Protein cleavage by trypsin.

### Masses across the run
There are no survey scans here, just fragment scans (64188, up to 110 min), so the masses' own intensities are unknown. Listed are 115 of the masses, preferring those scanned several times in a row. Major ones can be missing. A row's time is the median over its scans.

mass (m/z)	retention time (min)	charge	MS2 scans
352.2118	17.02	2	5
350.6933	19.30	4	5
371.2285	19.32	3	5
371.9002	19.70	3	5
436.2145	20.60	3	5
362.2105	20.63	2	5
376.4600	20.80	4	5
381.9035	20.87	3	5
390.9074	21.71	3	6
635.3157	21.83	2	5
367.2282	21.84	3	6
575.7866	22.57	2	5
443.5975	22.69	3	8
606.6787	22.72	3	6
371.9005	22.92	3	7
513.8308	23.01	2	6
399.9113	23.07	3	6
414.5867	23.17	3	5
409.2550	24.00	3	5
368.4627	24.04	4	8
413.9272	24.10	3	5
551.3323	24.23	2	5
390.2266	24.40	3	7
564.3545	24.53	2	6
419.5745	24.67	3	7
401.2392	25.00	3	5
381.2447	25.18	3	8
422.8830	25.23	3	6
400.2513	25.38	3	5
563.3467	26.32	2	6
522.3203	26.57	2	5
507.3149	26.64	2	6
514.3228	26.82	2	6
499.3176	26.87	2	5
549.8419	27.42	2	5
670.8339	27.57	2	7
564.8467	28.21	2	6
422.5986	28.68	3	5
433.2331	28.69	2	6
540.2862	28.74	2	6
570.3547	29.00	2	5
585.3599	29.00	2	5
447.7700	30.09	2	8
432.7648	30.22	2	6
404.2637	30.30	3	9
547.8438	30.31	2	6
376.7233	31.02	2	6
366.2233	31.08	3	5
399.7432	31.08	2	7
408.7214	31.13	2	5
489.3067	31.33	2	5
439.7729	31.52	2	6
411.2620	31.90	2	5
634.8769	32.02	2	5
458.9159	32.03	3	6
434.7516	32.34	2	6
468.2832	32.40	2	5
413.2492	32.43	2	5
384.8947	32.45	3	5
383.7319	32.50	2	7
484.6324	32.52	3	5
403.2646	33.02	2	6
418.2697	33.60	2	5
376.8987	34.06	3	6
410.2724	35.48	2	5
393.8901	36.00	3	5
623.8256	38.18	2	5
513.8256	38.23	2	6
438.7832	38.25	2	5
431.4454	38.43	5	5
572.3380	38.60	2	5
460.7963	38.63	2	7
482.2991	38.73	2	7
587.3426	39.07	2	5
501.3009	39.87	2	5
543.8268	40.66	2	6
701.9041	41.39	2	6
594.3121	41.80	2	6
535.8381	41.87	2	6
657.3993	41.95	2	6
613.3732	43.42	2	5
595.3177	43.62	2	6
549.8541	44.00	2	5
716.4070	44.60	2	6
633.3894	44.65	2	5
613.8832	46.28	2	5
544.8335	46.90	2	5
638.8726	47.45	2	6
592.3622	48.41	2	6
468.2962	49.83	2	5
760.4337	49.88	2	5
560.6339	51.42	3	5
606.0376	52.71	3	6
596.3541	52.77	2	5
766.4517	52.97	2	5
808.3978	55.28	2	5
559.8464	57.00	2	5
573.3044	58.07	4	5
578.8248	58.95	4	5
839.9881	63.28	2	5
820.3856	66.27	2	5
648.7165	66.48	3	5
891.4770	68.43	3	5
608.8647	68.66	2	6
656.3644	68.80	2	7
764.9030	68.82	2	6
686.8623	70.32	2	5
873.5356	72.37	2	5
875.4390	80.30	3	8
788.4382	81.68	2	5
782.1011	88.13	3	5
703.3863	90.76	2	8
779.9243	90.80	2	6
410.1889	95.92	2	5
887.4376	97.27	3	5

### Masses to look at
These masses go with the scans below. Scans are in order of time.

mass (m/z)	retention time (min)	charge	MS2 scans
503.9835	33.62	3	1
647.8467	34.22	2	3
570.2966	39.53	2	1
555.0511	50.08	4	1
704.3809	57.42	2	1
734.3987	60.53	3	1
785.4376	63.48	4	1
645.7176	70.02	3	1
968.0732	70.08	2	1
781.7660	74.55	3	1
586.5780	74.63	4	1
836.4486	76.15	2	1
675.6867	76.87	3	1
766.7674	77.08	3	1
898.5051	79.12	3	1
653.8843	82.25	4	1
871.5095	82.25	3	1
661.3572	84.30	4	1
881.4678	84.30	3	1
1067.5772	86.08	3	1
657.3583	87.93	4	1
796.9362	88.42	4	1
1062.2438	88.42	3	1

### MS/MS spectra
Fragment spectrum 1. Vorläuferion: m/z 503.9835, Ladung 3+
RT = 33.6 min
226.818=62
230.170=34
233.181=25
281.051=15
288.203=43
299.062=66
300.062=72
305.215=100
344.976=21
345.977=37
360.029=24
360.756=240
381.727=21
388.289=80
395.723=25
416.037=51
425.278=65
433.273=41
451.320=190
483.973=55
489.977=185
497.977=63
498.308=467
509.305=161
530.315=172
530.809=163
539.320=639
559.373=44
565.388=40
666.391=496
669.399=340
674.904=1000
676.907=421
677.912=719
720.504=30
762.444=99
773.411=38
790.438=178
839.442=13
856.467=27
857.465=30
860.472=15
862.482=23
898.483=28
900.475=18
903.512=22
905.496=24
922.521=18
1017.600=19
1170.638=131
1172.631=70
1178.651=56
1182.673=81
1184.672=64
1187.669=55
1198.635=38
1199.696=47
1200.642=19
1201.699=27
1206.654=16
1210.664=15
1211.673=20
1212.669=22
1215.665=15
Candidate: [+304.2071]-AREELRK[+304.2071]
Match confidence: 90%
Close rivals: none found
Fragment ions:
  451.320 y(1)
  720.504 y(3)
  360.756 y(3)^2+
  425.278 y(4)^2+
  790.438 b(4)
  395.723 b(4)^2+
  530.315 b(6)^2+
  773.411 b(4)-17
  762.444 a(4)
  497.977 parent-18^3+
  498.308 parent-17^3+
  305.215 tag ion

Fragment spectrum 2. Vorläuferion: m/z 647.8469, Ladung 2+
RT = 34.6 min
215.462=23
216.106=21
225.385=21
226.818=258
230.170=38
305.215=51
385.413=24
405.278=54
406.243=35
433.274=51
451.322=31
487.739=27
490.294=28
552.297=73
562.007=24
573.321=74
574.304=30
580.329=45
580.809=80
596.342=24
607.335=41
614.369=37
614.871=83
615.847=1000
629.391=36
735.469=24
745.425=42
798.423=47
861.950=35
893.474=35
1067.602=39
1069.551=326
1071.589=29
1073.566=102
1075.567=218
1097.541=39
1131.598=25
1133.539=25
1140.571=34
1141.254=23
Candidate: no confident match

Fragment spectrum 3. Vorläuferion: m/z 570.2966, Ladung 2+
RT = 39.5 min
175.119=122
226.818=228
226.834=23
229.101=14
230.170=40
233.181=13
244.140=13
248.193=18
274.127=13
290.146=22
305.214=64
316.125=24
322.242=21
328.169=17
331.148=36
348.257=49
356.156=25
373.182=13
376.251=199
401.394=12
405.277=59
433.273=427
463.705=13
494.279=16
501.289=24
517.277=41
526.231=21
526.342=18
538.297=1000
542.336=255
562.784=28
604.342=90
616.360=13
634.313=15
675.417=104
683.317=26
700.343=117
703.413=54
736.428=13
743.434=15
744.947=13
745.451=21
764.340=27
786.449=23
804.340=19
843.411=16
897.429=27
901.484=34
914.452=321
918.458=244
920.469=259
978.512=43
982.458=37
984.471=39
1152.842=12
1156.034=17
Candidate: [+304.2071]-APMVM[+15.9949]DR
Match confidence: 90%
Close rivals: none found
Fragment ions:
  175.119 y(1)
  290.146 y(2)
  764.340 y(6)
  376.251 b(1)
  604.342 b(3)
  703.413 b(4)
  373.182 y(3)-64
  700.343 y(6)-64
  786.449 b(5)-64
  348.257 a(1)
  675.417 a(4)
  538.297 parent-64^2+
  305.214 tag ion

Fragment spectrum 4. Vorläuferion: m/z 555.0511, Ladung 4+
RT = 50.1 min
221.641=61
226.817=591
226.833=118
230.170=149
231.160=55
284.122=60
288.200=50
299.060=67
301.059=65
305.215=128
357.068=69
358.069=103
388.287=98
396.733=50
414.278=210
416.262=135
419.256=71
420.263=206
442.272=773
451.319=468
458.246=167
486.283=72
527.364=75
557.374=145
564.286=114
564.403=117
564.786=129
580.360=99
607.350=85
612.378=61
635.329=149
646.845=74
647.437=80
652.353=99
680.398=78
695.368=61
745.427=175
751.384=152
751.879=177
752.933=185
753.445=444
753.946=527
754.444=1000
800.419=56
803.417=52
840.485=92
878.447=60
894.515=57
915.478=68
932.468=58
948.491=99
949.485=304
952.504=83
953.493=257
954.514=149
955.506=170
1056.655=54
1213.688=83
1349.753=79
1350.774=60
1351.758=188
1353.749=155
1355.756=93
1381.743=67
Candidate: [+304.2071]-HIGPTDSDIHEM[+15.9949]LK[+304.2071]
Match confidence: 99%
Close rivals: none found
Fragment ions:
  451.319 y(1)
  564.403 y(2)
  840.485 y(4)
  646.845 y(8)^2+
  442.272 b(1)
  221.641 b(1)^2+
  612.378 b(3)
  564.286 b(8)^2+
  647.437 y(3)-64
  396.733 b(5)-18^2+
  414.278 a(1)
  527.364 a(2)
  305.215 tag ion
  564.786 b(8)^2+ 13C

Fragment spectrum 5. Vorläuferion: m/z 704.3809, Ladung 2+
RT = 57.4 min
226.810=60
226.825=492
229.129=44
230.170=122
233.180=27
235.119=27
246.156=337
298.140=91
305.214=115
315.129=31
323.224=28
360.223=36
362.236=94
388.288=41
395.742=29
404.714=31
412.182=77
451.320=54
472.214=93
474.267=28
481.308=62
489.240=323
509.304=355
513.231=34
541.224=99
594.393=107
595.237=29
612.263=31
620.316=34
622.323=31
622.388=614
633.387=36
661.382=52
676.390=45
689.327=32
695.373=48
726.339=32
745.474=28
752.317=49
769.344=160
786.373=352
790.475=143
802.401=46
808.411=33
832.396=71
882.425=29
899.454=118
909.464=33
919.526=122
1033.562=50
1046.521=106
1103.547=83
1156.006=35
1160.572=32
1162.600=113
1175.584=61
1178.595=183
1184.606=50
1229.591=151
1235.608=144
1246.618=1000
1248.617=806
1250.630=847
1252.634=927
Candidate: [+304.2071]-GFLPAENEAR
Match confidence: 99%
Close rivals: none found
Fragment ions:
  246.156 y(2)
  489.240 y(4)
  689.327 y(6)
  786.373 y(7)
  899.454 y(8)
  1046.521 y(9)
  362.236 b(1)
  509.304 b(2)
  622.388 b(3)
  790.475 b(5)
  919.526 b(6)
  1033.562 b(7)
  1162.600 b(8)
  229.129 y(2)-17
  472.214 y(4)-17
  769.344 y(7)-17
  882.425 y(8)-17
  481.308 a(2)
  594.393 a(3)
  695.373 parent-18^2+
  298.140 int(PAE)
  315.129 int(AEN)
  412.182 int(PAEN)
  541.224 int(PAENE)
  612.263 int(PAENEA)
  305.214 tag ion

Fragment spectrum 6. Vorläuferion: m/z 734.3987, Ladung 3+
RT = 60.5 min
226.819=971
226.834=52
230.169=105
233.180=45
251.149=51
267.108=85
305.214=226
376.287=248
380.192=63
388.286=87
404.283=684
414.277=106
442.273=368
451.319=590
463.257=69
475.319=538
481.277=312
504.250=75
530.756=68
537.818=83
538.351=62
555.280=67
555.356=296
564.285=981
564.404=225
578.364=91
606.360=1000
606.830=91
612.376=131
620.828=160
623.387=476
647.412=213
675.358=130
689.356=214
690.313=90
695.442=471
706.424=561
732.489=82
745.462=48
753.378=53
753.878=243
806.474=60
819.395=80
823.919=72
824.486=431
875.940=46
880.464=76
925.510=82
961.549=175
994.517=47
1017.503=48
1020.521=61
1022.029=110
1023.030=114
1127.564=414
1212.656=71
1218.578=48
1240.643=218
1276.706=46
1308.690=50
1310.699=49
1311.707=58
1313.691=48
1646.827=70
Relative to scan 4, this peptide measures about 16.00 Da lighter. Shared peaks include scan 4's b(1), b(3), b(8)^2+, y(1) and y(2). Moved by the same mass: that scan's y(4) to 824.486.
Candidate: [+304.2071]-HIGPTDSDIHEMLK[+304.2071]
Match confidence: 99%
Close rivals: none found
Fragment ions:
  451.319 y(1)
  564.404 y(2)
  695.442 y(3)
  824.486 y(4)
  961.549 y(5)
  481.277 y(5)^2+
  537.818 y(6)^2+
  1646.827 y(12)
  823.919 y(12)^2+
  880.464 y(13)^2+
  442.273 b(1)
  555.356 b(2)
  612.376 b(3)
  925.510 b(6)
  463.257 b(6)^2+
  1127.564 b(8)
  564.285 b(8)^2+
  1240.643 b(9)
  620.828 b(9)^2+
  689.356 b(10)^2+
  753.878 b(11)^2+
  819.395 b(12)^2+
  875.940 b(13)^2+
  806.474 y(4)-18
  994.517 b(7)-18
  555.280 b(8)-18^2+
  414.277 a(1)
  1212.656 a(9)
  251.149 int(IH)
  267.108 int(HE)
  380.192 int(IHE)
  305.214 tag ion

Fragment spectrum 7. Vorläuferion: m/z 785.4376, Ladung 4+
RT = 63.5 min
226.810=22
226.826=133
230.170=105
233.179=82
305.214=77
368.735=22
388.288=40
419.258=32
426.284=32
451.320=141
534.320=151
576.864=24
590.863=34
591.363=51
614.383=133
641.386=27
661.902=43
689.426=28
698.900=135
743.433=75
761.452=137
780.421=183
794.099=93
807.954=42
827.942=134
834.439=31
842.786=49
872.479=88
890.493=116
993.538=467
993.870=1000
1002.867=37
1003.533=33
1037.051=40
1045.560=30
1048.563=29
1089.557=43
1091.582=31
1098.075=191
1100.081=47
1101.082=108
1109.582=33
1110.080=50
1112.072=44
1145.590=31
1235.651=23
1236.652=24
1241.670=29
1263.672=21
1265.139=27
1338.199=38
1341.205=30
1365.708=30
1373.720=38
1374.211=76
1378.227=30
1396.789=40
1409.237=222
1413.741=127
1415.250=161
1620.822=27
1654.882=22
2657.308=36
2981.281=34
Candidate: [+304.2071]-NK[+304.2071]SEIK[+304.2071]DDEYNEFYK[+304.2071]
Match confidence: 90%
Close rivals: none found
Fragment ions:
  451.320 y(1)
  614.383 y(2)
  761.452 y(3)
  890.493 y(4)
  419.258 b(1)
  426.284 b(2)^2+
  534.320 b(4)^2+
  590.863 b(5)^2+
  872.479 y(4)-18
  305.214 tag ion

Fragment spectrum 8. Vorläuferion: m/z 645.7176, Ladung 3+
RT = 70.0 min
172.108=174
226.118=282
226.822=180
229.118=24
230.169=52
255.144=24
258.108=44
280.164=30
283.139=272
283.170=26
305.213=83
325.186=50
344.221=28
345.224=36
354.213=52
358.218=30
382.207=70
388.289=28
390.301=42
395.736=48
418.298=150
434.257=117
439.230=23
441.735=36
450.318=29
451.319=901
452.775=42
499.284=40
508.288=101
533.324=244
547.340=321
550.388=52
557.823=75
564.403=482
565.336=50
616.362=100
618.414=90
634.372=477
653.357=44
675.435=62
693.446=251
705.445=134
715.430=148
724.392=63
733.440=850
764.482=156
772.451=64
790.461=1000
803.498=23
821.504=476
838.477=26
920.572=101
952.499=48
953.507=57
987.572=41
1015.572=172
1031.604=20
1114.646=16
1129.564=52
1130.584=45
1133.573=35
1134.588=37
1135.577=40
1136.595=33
Candidate: [+304.2071]-IDTVGPQVGAELK[+304.2071]
Match confidence: 99%
Close rivals: none found
Fragment ions:
  451.319 y(1)
  564.403 y(2)
  693.446 y(3)
  764.482 y(4)
  821.504 y(5)
  920.572 y(6)
  418.298 b(1)
  533.324 b(2)
  634.372 b(3)
  733.440 b(4)
  790.461 b(5)
  1015.572 b(7)
  1114.646 b(8)
  675.435 y(3)-18
  803.498 y(5)-18
  1031.604 y(7)-17
  616.362 b(3)-18
  715.430 b(4)-18
  772.451 b(5)-18
  390.301 a(1)
  705.445 a(4)
  987.572 a(7)
  226.118 int(PQ)
  258.108 int(GAE)
  283.139 int(GPQ)
  325.186 int(PQV)
  382.207 int(VGPQ)
  305.213 tag ion

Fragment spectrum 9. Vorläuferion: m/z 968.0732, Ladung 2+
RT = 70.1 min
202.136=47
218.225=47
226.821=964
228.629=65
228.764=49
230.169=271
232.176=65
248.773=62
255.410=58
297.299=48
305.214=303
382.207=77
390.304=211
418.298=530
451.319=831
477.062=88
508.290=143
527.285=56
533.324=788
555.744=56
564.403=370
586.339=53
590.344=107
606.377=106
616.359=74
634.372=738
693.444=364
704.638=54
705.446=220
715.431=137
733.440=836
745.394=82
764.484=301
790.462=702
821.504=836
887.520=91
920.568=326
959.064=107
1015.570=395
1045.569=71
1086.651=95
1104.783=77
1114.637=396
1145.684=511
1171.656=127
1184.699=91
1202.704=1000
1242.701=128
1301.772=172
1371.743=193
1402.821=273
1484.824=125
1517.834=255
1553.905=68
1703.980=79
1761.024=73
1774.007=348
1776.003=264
Same neutral mass as scan 8, at another charge and at about the same time. The peaks in common include scan 8's b(7), b(8), y(1), y(2), y(3), y(4), y(5) and y(6).
Candidate: [+304.2071]-IDTVGPQVGAELK[+304.2071]
Match confidence: 99%
Close rivals: none found
Fragment ions:
  451.319 y(1)
  564.403 y(2)
  693.444 y(3)
  764.484 y(4)
  821.504 y(5)
  920.568 y(6)
  1145.684 y(8)
  1202.704 y(9)
  1301.772 y(10)
  1402.821 y(11)
  1517.834 y(12)
  418.298 b(1)
  533.324 b(2)
  634.372 b(3)
  733.440 b(4)
  790.462 b(5)
  887.520 b(6)
  1015.570 b(7)
  1114.637 b(8)
  1171.656 b(9)
  1242.701 b(10)
  1371.743 b(11)
  1484.824 b(12)
  1184.699 y(9)-18
  616.359 b(3)-18
  715.431 b(4)-18
  390.304 a(1)
  606.377 a(3)
  705.446 a(4)
  1086.651 a(8)
  959.064 parent-18^2+
  382.207 int(VGPQ)
  305.214 tag ion

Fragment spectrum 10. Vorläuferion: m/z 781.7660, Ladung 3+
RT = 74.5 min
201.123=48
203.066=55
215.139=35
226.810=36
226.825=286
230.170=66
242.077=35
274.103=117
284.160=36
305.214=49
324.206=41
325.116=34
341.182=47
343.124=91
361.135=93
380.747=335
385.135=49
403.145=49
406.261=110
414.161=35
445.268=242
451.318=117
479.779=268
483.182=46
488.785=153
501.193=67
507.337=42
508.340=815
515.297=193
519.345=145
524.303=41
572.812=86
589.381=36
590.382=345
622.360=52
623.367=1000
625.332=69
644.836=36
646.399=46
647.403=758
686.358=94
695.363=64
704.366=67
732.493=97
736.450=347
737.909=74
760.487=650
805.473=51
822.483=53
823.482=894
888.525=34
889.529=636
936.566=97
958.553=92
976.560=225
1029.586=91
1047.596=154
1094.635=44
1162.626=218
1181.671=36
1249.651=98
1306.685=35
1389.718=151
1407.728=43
Candidate: [+304.2071]-TLAGLESADSGTISIDGK[+304.2071]
Match confidence: 99%
Close rivals: none found
Fragment ions:
  451.318 y(1)
  508.340 y(2)
  623.367 y(3)
  736.450 y(4)
  823.482 y(5)
  936.566 y(6)
  1094.635 y(8)
  1181.671 y(9)
  406.261 b(1)
  519.345 b(2)
  590.382 b(3)
  647.403 b(4)
  760.487 b(5)
  889.529 b(6)
  976.560 b(7)
  1047.596 b(8)
  1162.626 b(9)
  1249.651 b(10)
  1306.685 b(11)
  1407.728 b(12)
  805.473 y(5)-18
  958.553 b(7)-18
  1029.586 b(8)-18
  1389.718 b(12)-18
  732.493 a(5)
  201.123 int(IS)
  203.066 int(DS)
  215.139 int(TI)
  274.103 int(SAD)
  361.135 int(SADS)
  403.145 int(ESAD)
  305.214 tag ion

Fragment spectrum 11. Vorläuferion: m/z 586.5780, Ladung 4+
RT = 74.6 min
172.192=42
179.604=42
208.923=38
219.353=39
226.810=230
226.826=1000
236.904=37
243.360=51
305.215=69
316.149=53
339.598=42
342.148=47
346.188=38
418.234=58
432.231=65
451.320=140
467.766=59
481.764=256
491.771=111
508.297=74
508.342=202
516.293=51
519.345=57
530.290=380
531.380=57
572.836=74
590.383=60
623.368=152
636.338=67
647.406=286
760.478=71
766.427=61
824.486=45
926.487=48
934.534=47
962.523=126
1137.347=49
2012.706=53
The same neutral mass as scan 10, in a different charge state and at about the same time. Recurring here: that scan's b(2), b(3), b(4), y(1), y(2) and y(3).
Candidate: [+304.2071]-TLAGLESADSGTISIDGK[+304.2071]
Match confidence: 90%
Close rivals: none found
Fragment ions:
  451.320 y(1)
  508.342 y(2)
  623.368 y(3)
  519.345 b(2)
  590.383 b(3)
  647.406 b(4)
  316.149 int(SID)
  305.215 tag ion

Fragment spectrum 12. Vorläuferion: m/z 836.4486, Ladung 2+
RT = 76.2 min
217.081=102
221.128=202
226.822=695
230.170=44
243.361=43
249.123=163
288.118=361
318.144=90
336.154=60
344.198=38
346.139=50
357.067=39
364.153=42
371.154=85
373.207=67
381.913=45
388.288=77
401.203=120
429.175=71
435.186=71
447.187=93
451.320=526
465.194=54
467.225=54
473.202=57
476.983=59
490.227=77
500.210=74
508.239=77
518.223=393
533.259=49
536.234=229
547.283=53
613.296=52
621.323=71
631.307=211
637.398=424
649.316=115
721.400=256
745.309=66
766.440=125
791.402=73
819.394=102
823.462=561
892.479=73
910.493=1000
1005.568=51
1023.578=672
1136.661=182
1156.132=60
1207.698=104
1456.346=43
Candidate: TFSEAIISGEWK[+304.2071]
Match confidence: 99%
Close rivals: none found
Fragment ions:
  451.320 y(1)
  637.398 y(2)
  766.440 y(3)
  823.462 y(4)
  910.493 y(5)
  1023.578 y(6)
  1136.661 y(7)
  1207.698 y(8)
  249.123 b(2)
  336.154 b(3)
  465.194 b(4)
  536.234 b(5)
  649.316 b(6)
  892.479 y(5)-18
  1005.568 y(6)-18
  318.144 b(3)-18
  447.187 b(4)-18
  518.223 b(5)-18
  631.307 b(6)-18
  221.128 a(2)
  508.239 a(5)
  621.323 a(6)
  217.081 int(SE)
  288.118 int(SEA)
  346.139 int(FSE-18)
  364.153 int(FSE)
  401.203 int(SEAI)
  435.186 int(FSEA)

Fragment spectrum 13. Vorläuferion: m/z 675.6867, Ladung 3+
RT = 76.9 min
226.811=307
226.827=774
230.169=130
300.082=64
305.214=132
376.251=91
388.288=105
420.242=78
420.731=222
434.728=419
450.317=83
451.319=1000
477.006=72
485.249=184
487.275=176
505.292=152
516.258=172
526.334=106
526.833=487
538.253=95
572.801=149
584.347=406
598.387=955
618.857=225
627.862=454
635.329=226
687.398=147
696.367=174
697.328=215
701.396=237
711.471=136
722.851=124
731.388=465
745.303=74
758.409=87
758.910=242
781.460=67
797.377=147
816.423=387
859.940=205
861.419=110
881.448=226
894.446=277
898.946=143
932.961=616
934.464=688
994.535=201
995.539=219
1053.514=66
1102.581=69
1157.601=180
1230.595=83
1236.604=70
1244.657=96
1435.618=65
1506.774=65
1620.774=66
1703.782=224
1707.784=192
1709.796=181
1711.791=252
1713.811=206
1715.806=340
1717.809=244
Candidate: [+304.2071]-AEPEHYLALPDFYR
Match confidence: 99%
Close rivals: none found
Fragment ions:
  485.249 y(3)
  697.328 y(5)
  881.448 y(7)
  994.535 y(8)
  1157.601 y(9)
  376.251 b(1)
  505.292 b(2)
  731.388 b(4)
  434.728 b(5)^2+
  516.258 b(6)^2+
  572.801 b(7)^2+
  305.214 tag ion
  995.539 y(8) 13C

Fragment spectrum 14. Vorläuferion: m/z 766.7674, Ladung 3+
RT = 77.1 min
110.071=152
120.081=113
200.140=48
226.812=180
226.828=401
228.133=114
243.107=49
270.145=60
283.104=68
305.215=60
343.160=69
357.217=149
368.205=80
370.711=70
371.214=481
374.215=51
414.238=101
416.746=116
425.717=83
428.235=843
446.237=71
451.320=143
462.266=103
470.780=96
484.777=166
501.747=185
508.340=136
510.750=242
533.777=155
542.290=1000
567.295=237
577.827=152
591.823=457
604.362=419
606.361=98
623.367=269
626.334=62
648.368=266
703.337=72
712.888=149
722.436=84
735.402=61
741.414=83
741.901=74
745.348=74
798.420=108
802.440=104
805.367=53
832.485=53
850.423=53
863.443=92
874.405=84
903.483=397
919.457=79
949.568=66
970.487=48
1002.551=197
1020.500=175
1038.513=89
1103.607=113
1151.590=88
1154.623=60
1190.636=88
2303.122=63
Candidate: [+304.2071]-AMVEDSTLVVVQVN[+0.9840]GK[+304.2071]
Match confidence: 90%
Close rivals: none found
Fragment ions:
  451.320 y(1)
  508.340 y(2)
  623.367 y(3)
  722.436 y(4)
  949.568 y(6)
  606.361 b(3)
  735.402 b(4)
  850.423 b(5)
  1038.513 b(7)
  1151.590 b(8)
  919.457 b(6)-18
  1020.500 b(7)-18
  305.215 tag ion

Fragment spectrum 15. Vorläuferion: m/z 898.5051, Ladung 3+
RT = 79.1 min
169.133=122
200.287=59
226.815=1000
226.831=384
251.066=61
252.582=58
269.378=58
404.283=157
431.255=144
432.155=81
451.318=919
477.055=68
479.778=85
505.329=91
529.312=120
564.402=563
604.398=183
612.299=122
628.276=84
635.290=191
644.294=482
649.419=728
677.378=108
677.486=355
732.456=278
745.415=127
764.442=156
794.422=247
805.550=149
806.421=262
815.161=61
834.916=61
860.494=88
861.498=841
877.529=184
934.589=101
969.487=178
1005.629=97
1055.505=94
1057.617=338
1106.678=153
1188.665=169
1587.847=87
Candidate: [+304.2071]-VTVQEPVMGENVTAEQLIK[+304.2071]
Match confidence: 99%
Close rivals: none found
Fragment ions:
  451.318 y(1)
  564.402 y(2)
  677.486 y(3)
  805.550 y(4)
  934.589 y(5)
  1005.629 y(6)
  1106.678 y(7)
  404.283 b(1)
  505.329 b(2)
  604.398 b(3)
  732.456 b(4)
  861.498 b(5)
  1057.617 b(7)
  1188.665 b(8)
  1587.847 b(12)
  432.155 int(MGEN)
  628.276 int(PVMGEN)

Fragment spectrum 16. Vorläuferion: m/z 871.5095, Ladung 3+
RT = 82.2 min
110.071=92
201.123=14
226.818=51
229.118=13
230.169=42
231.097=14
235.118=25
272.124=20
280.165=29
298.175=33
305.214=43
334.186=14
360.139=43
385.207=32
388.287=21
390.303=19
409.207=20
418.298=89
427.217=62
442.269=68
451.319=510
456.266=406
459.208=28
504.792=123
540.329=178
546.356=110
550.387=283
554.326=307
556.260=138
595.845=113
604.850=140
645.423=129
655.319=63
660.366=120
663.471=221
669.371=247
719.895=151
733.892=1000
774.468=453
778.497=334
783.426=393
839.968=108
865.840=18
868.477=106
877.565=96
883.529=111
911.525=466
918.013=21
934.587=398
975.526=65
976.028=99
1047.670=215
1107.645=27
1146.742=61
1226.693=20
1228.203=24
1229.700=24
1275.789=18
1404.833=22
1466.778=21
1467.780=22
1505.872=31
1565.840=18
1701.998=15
Candidate: [+304.2071]-LQVEHPVTEEVLGVDLVK[+304.2071]
Match confidence: 99%
Close rivals: none found
Fragment ions:
  451.319 y(1)
  550.387 y(2)
  663.471 y(3)
  778.497 y(4)
  877.565 y(5)
  934.587 y(6)
  1047.670 y(7)
  1146.742 y(8)
  1275.789 y(9)
  1404.833 y(10)
  1505.872 y(11)
  1701.998 y(13)
  418.298 b(1)
  546.356 b(2)
  645.423 b(3)
  774.468 b(4)
  911.525 b(5)
  456.266 b(5)^2+
  504.792 b(6)^2+
  1107.645 b(7)
  554.326 b(7)^2+
  604.850 b(8)^2+
  669.371 b(9)^2+
  1466.778 b(10)
  733.892 b(10)^2+
  1565.840 b(11)
  783.426 b(11)^2+
  839.968 b(12)^2+
  868.477 b(13)^2+
  918.013 b(14)^2+
  975.526 b(15)^2+
  976.028 y(15)-17^2+
  595.845 b(8)-18^2+
  660.366 b(9)-18^2+
  390.303 a(1)
  883.529 a(5)
  865.840 parent-17^3+
  201.123 int(VT)
  229.118 int(VE)
  231.097 int(TE)
  235.118 int(HP)
  272.124 int(GVD)
  280.165 int(PVT-18)
  298.175 int(PVT)
  334.186 int(HPV)
  360.139 int(TEE)
  385.207 int(LGVD)
  427.217 int(PVTE)
  459.208 int(VTEE)
  556.260 int(PVTEE)
  110.071 immonium H
  305.214 tag ion
  1467.780 b(10) 13C

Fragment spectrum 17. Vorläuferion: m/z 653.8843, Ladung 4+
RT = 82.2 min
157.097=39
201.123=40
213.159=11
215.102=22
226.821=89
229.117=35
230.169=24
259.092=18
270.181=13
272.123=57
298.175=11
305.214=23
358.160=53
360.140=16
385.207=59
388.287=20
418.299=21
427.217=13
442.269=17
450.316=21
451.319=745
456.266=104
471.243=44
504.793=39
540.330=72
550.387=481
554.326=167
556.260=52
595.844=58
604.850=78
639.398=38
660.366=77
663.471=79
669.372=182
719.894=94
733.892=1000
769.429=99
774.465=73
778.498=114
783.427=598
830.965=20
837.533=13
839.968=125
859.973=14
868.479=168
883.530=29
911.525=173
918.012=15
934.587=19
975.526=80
Same neutral mass as scan 16, in a different charge state and at about the same time. The peaks in common include that scan's b(13)^2+, b(14)^2+, b(15)^2+, y(1), y(2), y(3), y(4) and y(6).
Candidate: [+304.2071]-LQVEHPVTEEVLGVDLVK[+304.2071]
Match confidence: 99%
Close rivals: none found
Fragment ions:
  451.319 y(1)
  550.387 y(2)
  663.471 y(3)
  778.498 y(4)
  934.587 y(6)
  418.299 b(1)
  774.465 b(4)
  911.525 b(5)
  456.266 b(5)^2+
  504.793 b(6)^2+
  554.326 b(7)^2+
  604.850 b(8)^2+
  669.372 b(9)^2+
  733.892 b(10)^2+
  783.427 b(11)^2+
  839.968 b(12)^2+
  868.479 b(13)^2+
  918.012 b(14)^2+
  975.526 b(15)^2+
  595.844 b(8)-18^2+
  660.366 b(9)-18^2+
  830.965 b(12)-18^2+
  859.973 b(13)-17^2+
  883.530 a(5)
  157.097 int(GV)
  201.123 int(VT)
  213.159 int(VL)
  215.102 int(VD)
  229.117 int(VE)
  259.092 int(EE)
  270.181 int(VLG)
  272.123 int(GVD)
  298.175 int(PVT)
  358.160 int(EEV)
  360.140 int(TEE)
  385.207 int(LGVD)
  427.217 int(PVTE)
  471.243 int(EEVL)
  556.260 int(PVTEE)
  305.214 tag ion

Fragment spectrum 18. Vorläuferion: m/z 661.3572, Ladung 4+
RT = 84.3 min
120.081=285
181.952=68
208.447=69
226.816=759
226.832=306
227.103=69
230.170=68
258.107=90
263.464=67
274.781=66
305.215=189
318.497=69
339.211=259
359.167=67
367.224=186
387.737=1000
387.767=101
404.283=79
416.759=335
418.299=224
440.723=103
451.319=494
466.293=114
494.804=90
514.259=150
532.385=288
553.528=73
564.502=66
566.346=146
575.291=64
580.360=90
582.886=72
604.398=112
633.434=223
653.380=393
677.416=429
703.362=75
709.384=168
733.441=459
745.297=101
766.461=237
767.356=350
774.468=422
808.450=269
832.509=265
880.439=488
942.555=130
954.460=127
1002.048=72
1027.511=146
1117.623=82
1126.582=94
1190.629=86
Candidate: [+304.2071]-M[+15.9949]GEEIFVAEQFVPAPPEK[+304.2071]
Match confidence: 99%
Close rivals: none found
Fragment ions:
  451.319 y(1)
  580.360 y(2)
  677.416 y(3)
  339.211 y(3)^2+
  774.468 y(4)
  387.737 y(4)^2+
  942.555 y(6)
  808.450 y(12)^2+
  767.356 b(4)
  880.439 b(5)
  1027.511 b(6)
  1126.582 b(7)
  703.362 b(4)-64
  227.103 int(PE)
  258.107 int(EQ)
  120.081 immonium F
  305.215 tag ion

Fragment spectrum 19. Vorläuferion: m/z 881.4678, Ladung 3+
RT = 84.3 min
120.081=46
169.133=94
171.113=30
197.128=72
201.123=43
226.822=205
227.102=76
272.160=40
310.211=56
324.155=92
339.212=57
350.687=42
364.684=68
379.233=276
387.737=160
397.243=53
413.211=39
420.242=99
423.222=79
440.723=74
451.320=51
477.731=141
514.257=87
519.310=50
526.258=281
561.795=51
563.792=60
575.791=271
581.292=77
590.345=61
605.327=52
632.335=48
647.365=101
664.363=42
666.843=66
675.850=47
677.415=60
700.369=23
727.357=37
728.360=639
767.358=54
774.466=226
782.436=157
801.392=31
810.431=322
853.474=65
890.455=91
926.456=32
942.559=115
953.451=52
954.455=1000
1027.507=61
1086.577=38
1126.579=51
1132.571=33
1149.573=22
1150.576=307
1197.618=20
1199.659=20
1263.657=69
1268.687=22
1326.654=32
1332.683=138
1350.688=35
The same neutral mass as scan 18, in a different charge state and at about the same time. Shared peaks include that scan's b(6), b(7), y(1), y(3), y(3)^2+, y(4), y(4)^2+ and y(6).
Candidate: [+304.2071]-M[+15.9949]GEEIFVAEQFVPAPPEK[+304.2071]
Match confidence: 90%
Close rivals: none found
Fragment ions:
  451.320 y(1)
  677.415 y(3)
  339.212 y(3)^2+
  774.466 y(4)
  387.737 y(4)^2+
  942.559 y(6)
  767.358 b(4)
  1027.507 b(6)
  1126.579 b(7)
  1197.618 b(8)
  1326.654 b(9)
  120.081 immonium F

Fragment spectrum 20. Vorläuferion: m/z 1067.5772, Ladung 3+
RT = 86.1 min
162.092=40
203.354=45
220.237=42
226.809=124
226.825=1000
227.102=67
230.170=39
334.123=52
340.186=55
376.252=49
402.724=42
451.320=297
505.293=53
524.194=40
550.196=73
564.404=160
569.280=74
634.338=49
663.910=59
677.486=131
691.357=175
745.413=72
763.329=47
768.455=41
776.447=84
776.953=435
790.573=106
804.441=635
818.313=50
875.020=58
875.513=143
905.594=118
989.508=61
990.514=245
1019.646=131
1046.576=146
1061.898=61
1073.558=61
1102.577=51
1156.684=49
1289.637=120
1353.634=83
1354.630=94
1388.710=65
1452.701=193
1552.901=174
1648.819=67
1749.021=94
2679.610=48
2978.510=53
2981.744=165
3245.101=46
Candidate: [+304.2071]-AEEGIWM[+15.9949]TDVPVPELGHNDLLIK[+304.2071]
Match confidence: 99%
Close rivals: none found
Fragment ions:
  451.320 y(1)
  564.404 y(2)
  677.486 y(3)
  790.573 y(4)
  905.594 y(5)
  1019.646 y(6)
  1156.684 y(7)
  663.910 y(9)^2+
  1552.901 y(11)
  776.953 y(11)^2+
  1749.021 y(13)
  875.020 y(13)^2+
  376.252 b(1)
  505.293 b(2)
  634.338 b(3)
  691.357 b(4)
  804.441 b(5)
  990.514 b(6)
  1353.634 b(9)
  1452.701 b(10)
  1648.819 b(12)
  1073.558 b(7)-64
  1289.637 b(9)-64
  776.447 a(5)
  1061.898 parent-17^3+
  227.102 int(PE)
  334.123 int(WM[+15.9949])
  340.186 int(PEL)
  550.196 int(WM[+15.9949]TD)
  1354.630 b(9) 13C

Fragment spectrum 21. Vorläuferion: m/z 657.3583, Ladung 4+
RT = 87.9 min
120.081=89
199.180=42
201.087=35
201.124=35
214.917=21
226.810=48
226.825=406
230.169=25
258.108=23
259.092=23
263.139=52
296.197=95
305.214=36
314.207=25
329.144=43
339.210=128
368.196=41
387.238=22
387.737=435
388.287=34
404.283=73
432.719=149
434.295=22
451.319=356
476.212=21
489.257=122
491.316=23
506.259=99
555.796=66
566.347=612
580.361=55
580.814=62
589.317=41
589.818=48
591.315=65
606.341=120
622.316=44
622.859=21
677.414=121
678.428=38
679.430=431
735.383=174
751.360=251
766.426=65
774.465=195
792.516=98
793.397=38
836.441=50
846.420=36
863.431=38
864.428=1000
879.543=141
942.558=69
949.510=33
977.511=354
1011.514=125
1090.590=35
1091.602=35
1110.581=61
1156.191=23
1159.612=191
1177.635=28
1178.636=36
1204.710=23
Against scan 19, the neutral mass is about 15.98 Da lighter. Shared peaks include scan 19's y(1), y(3), y(3)^2+, y(4), y(4)^2+ and y(6). Shifted by that mass: that scan's b(6) to 1011.514, b(7) to 1110.581.
Candidate: [+304.2071]-MGEEIFVAEQFVPAPPEK[+304.2071]
Match confidence: 99%
Close rivals: none found
Fragment ions:
  451.319 y(1)
  580.361 y(2)
  677.414 y(3)
  339.210 y(3)^2+
  774.465 y(4)
  387.737 y(4)^2+
  942.558 y(6)
  622.316 b(3)
  751.360 b(4)
  1011.514 b(6)
  1110.581 b(7)
  434.295 y(1)-17
  329.144 int(AEQ)
  476.212 int(AEQF)
  120.081 immonium F
  305.214 tag ion
Probably mixed in: [+304.2071]-VSDEELLSLIDK[+304.2071] [z=3] - b(2) 491.316, y(2) 566.347, b(3) 606.341, y(3) 679.430, b(4) 735.383, y(4) 792.516, b(5) 864.428, y(5) 879.543, b(6) 977.511, b(7) 1090.590

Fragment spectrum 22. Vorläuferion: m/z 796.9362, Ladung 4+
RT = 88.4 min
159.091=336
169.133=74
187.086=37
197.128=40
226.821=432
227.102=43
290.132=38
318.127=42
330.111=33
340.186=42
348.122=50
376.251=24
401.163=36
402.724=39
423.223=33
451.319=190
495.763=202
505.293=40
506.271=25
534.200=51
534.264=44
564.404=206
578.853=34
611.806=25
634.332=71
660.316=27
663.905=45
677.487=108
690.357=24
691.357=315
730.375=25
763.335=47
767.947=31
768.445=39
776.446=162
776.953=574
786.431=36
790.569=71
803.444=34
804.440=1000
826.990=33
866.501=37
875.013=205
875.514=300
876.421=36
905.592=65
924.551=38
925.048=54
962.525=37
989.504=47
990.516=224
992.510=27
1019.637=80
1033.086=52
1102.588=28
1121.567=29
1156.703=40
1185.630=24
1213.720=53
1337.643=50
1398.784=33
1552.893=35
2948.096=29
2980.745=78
Relative to scan 20, the neutral mass is about 15.99 Da lighter. Shared peaks include that scan's y(4), y(5), y(6), y(7), y(9)^2+, y(11), y(11)^2+ and y(13)^2+. Moved by the same mass: scan 20's b(9) to 1337.643.
Candidate: [+304.2071]-AEEGIWMTDVPVPELGHNDLLIK[+304.2071]
Match confidence: 99%
Close rivals: none found
Fragment ions:
  451.319 y(1)
  564.404 y(2)
  677.487 y(3)
  790.569 y(4)
  905.592 y(5)
  1019.637 y(6)
  1156.703 y(7)
  578.853 y(7)^2+
  1213.720 y(8)
  663.905 y(9)^2+
  1552.893 y(11)
  776.953 y(11)^2+
  875.013 y(13)^2+
  924.551 y(14)^2+
  376.251 b(1)
  505.293 b(2)
  634.332 b(3)
  691.357 b(4)
  804.440 b(5)
  990.516 b(6)
  1121.567 b(7)
  1337.643 b(9)
  767.947 y(11)-18^2+
  768.445 y(11)-17^2+
  866.501 y(13)-17^2+
  786.431 b(5)-18
  776.446 a(5)
  962.525 a(6)
  169.133 int(VP-28)
  197.128 int(VP)
  227.102 int(PE)
  290.132 int(WM-28)
  318.127 int(WM)
  330.111 int(MTD-18)
  340.186 int(PEL)
  348.122 int(MTD)
  423.223 int(PVPE)
  534.200 int(WMTD)
  534.264 int(PELGH)
  159.091 immonium W
  875.514 y(13)^2+ 13C
  925.048 y(14)^2+ 13C

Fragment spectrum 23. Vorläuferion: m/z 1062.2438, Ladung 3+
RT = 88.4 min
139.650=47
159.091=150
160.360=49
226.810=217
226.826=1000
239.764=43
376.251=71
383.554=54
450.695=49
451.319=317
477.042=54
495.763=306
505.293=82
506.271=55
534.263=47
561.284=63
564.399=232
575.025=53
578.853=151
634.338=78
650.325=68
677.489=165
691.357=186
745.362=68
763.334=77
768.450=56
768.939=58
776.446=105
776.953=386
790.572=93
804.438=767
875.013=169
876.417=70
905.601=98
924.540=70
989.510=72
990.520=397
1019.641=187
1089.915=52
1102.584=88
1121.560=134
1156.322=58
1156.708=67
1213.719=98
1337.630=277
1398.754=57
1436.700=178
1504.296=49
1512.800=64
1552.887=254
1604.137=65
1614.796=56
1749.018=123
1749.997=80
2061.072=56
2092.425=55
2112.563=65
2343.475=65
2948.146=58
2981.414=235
Same neutral mass as scan 22, at another charge and at about the same time. Shared peaks include that scan's y(6), y(7), y(7)^2+, y(8), y(11), y(11)^2+, y(13)^2+ and y(14)^2+.
Candidate: [+304.2071]-AEEGIWMTDVPVPELGHNDLLIK[+304.2071]
Match confidence: 99%
Close rivals: none found
Fragment ions:
  451.319 y(1)
  564.399 y(2)
  677.489 y(3)
  790.572 y(4)
  905.601 y(5)
  1019.641 y(6)
  1156.708 y(7)
  578.853 y(7)^2+
  1213.719 y(8)
  1552.887 y(11)
  776.953 y(11)^2+
  1749.018 y(13)
  875.013 y(13)^2+
  924.540 y(14)^2+
  376.251 b(1)
  505.293 b(2)
  634.338 b(3)
  691.357 b(4)
  804.438 b(5)
  990.520 b(6)
  1121.560 b(7)
  1337.630 b(9)
  1436.700 b(10)
  1614.796 b(12)-18
  776.446 a(5)
  534.263 int(PELGH)
  159.091 immonium W

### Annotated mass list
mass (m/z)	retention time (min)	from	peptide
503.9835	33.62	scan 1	[+304.2071]-AREELRK[+304.2071]
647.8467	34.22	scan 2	unknown
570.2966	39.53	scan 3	[+304.2071]-APMVM[+15.9949]DR
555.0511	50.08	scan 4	[+304.2071]-HIGPTDSDIHEM[+15.9949]LK[+304.2071]
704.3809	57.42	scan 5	[+304.2071]-GFLPAENEAR
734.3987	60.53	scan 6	[+304.2071]-HIGPTDSDIHEMLK[+304.2071]
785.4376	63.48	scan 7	[+304.2071]-NK[+304.2071]SEIK[+304.2071]DDEYNEFYK[+304.2071]
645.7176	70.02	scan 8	[+304.2071]-IDTVGPQVGAELK[+304.2071]
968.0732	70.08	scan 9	[+304.2071]-IDTVGPQVGAELK[+304.2071]
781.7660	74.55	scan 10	[+304.2071]-TLAGLESADSGTISIDGK[+304.2071]
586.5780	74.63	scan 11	[+304.2071]-TLAGLESADSGTISIDGK[+304.2071]
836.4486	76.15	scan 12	TFSEAIISGEWK[+304.2071]
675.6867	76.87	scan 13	[+304.2071]-AEPEHYLALPDFYR
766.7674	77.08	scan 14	[+304.2071]-AMVEDSTLVVVQVN[+0.9840]GK[+304.2071]
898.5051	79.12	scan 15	[+304.2071]-VTVQEPVMGENVTAEQLIK[+304.2071]
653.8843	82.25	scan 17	[+304.2071]-LQVEHPVTEEVLGVDLVK[+304.2071]
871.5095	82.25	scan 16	[+304.2071]-LQVEHPVTEEVLGVDLVK[+304.2071]
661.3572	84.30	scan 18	[+304.2071]-M[+15.9949]GEEIFVAEQFVPAPPEK[+304.2071]
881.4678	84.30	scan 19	[+304.2071]-M[+15.9949]GEEIFVAEQFVPAPPEK[+304.2071]
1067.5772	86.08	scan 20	[+304.2071]-AEEGIWM[+15.9949]TDVPVPELGHNDLLIK[+304.2071]
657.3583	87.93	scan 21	[+304.2071]-MGEEIFVAEQFVPAPPEK[+304.2071]
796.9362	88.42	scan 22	[+304.2071]-AEEGIWMTDVPVPELGHNDLLIK[+304.2071]
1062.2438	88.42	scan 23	[+304.2071]-AEEGIWMTDVPVPELGHNDLLIK[+304.2071]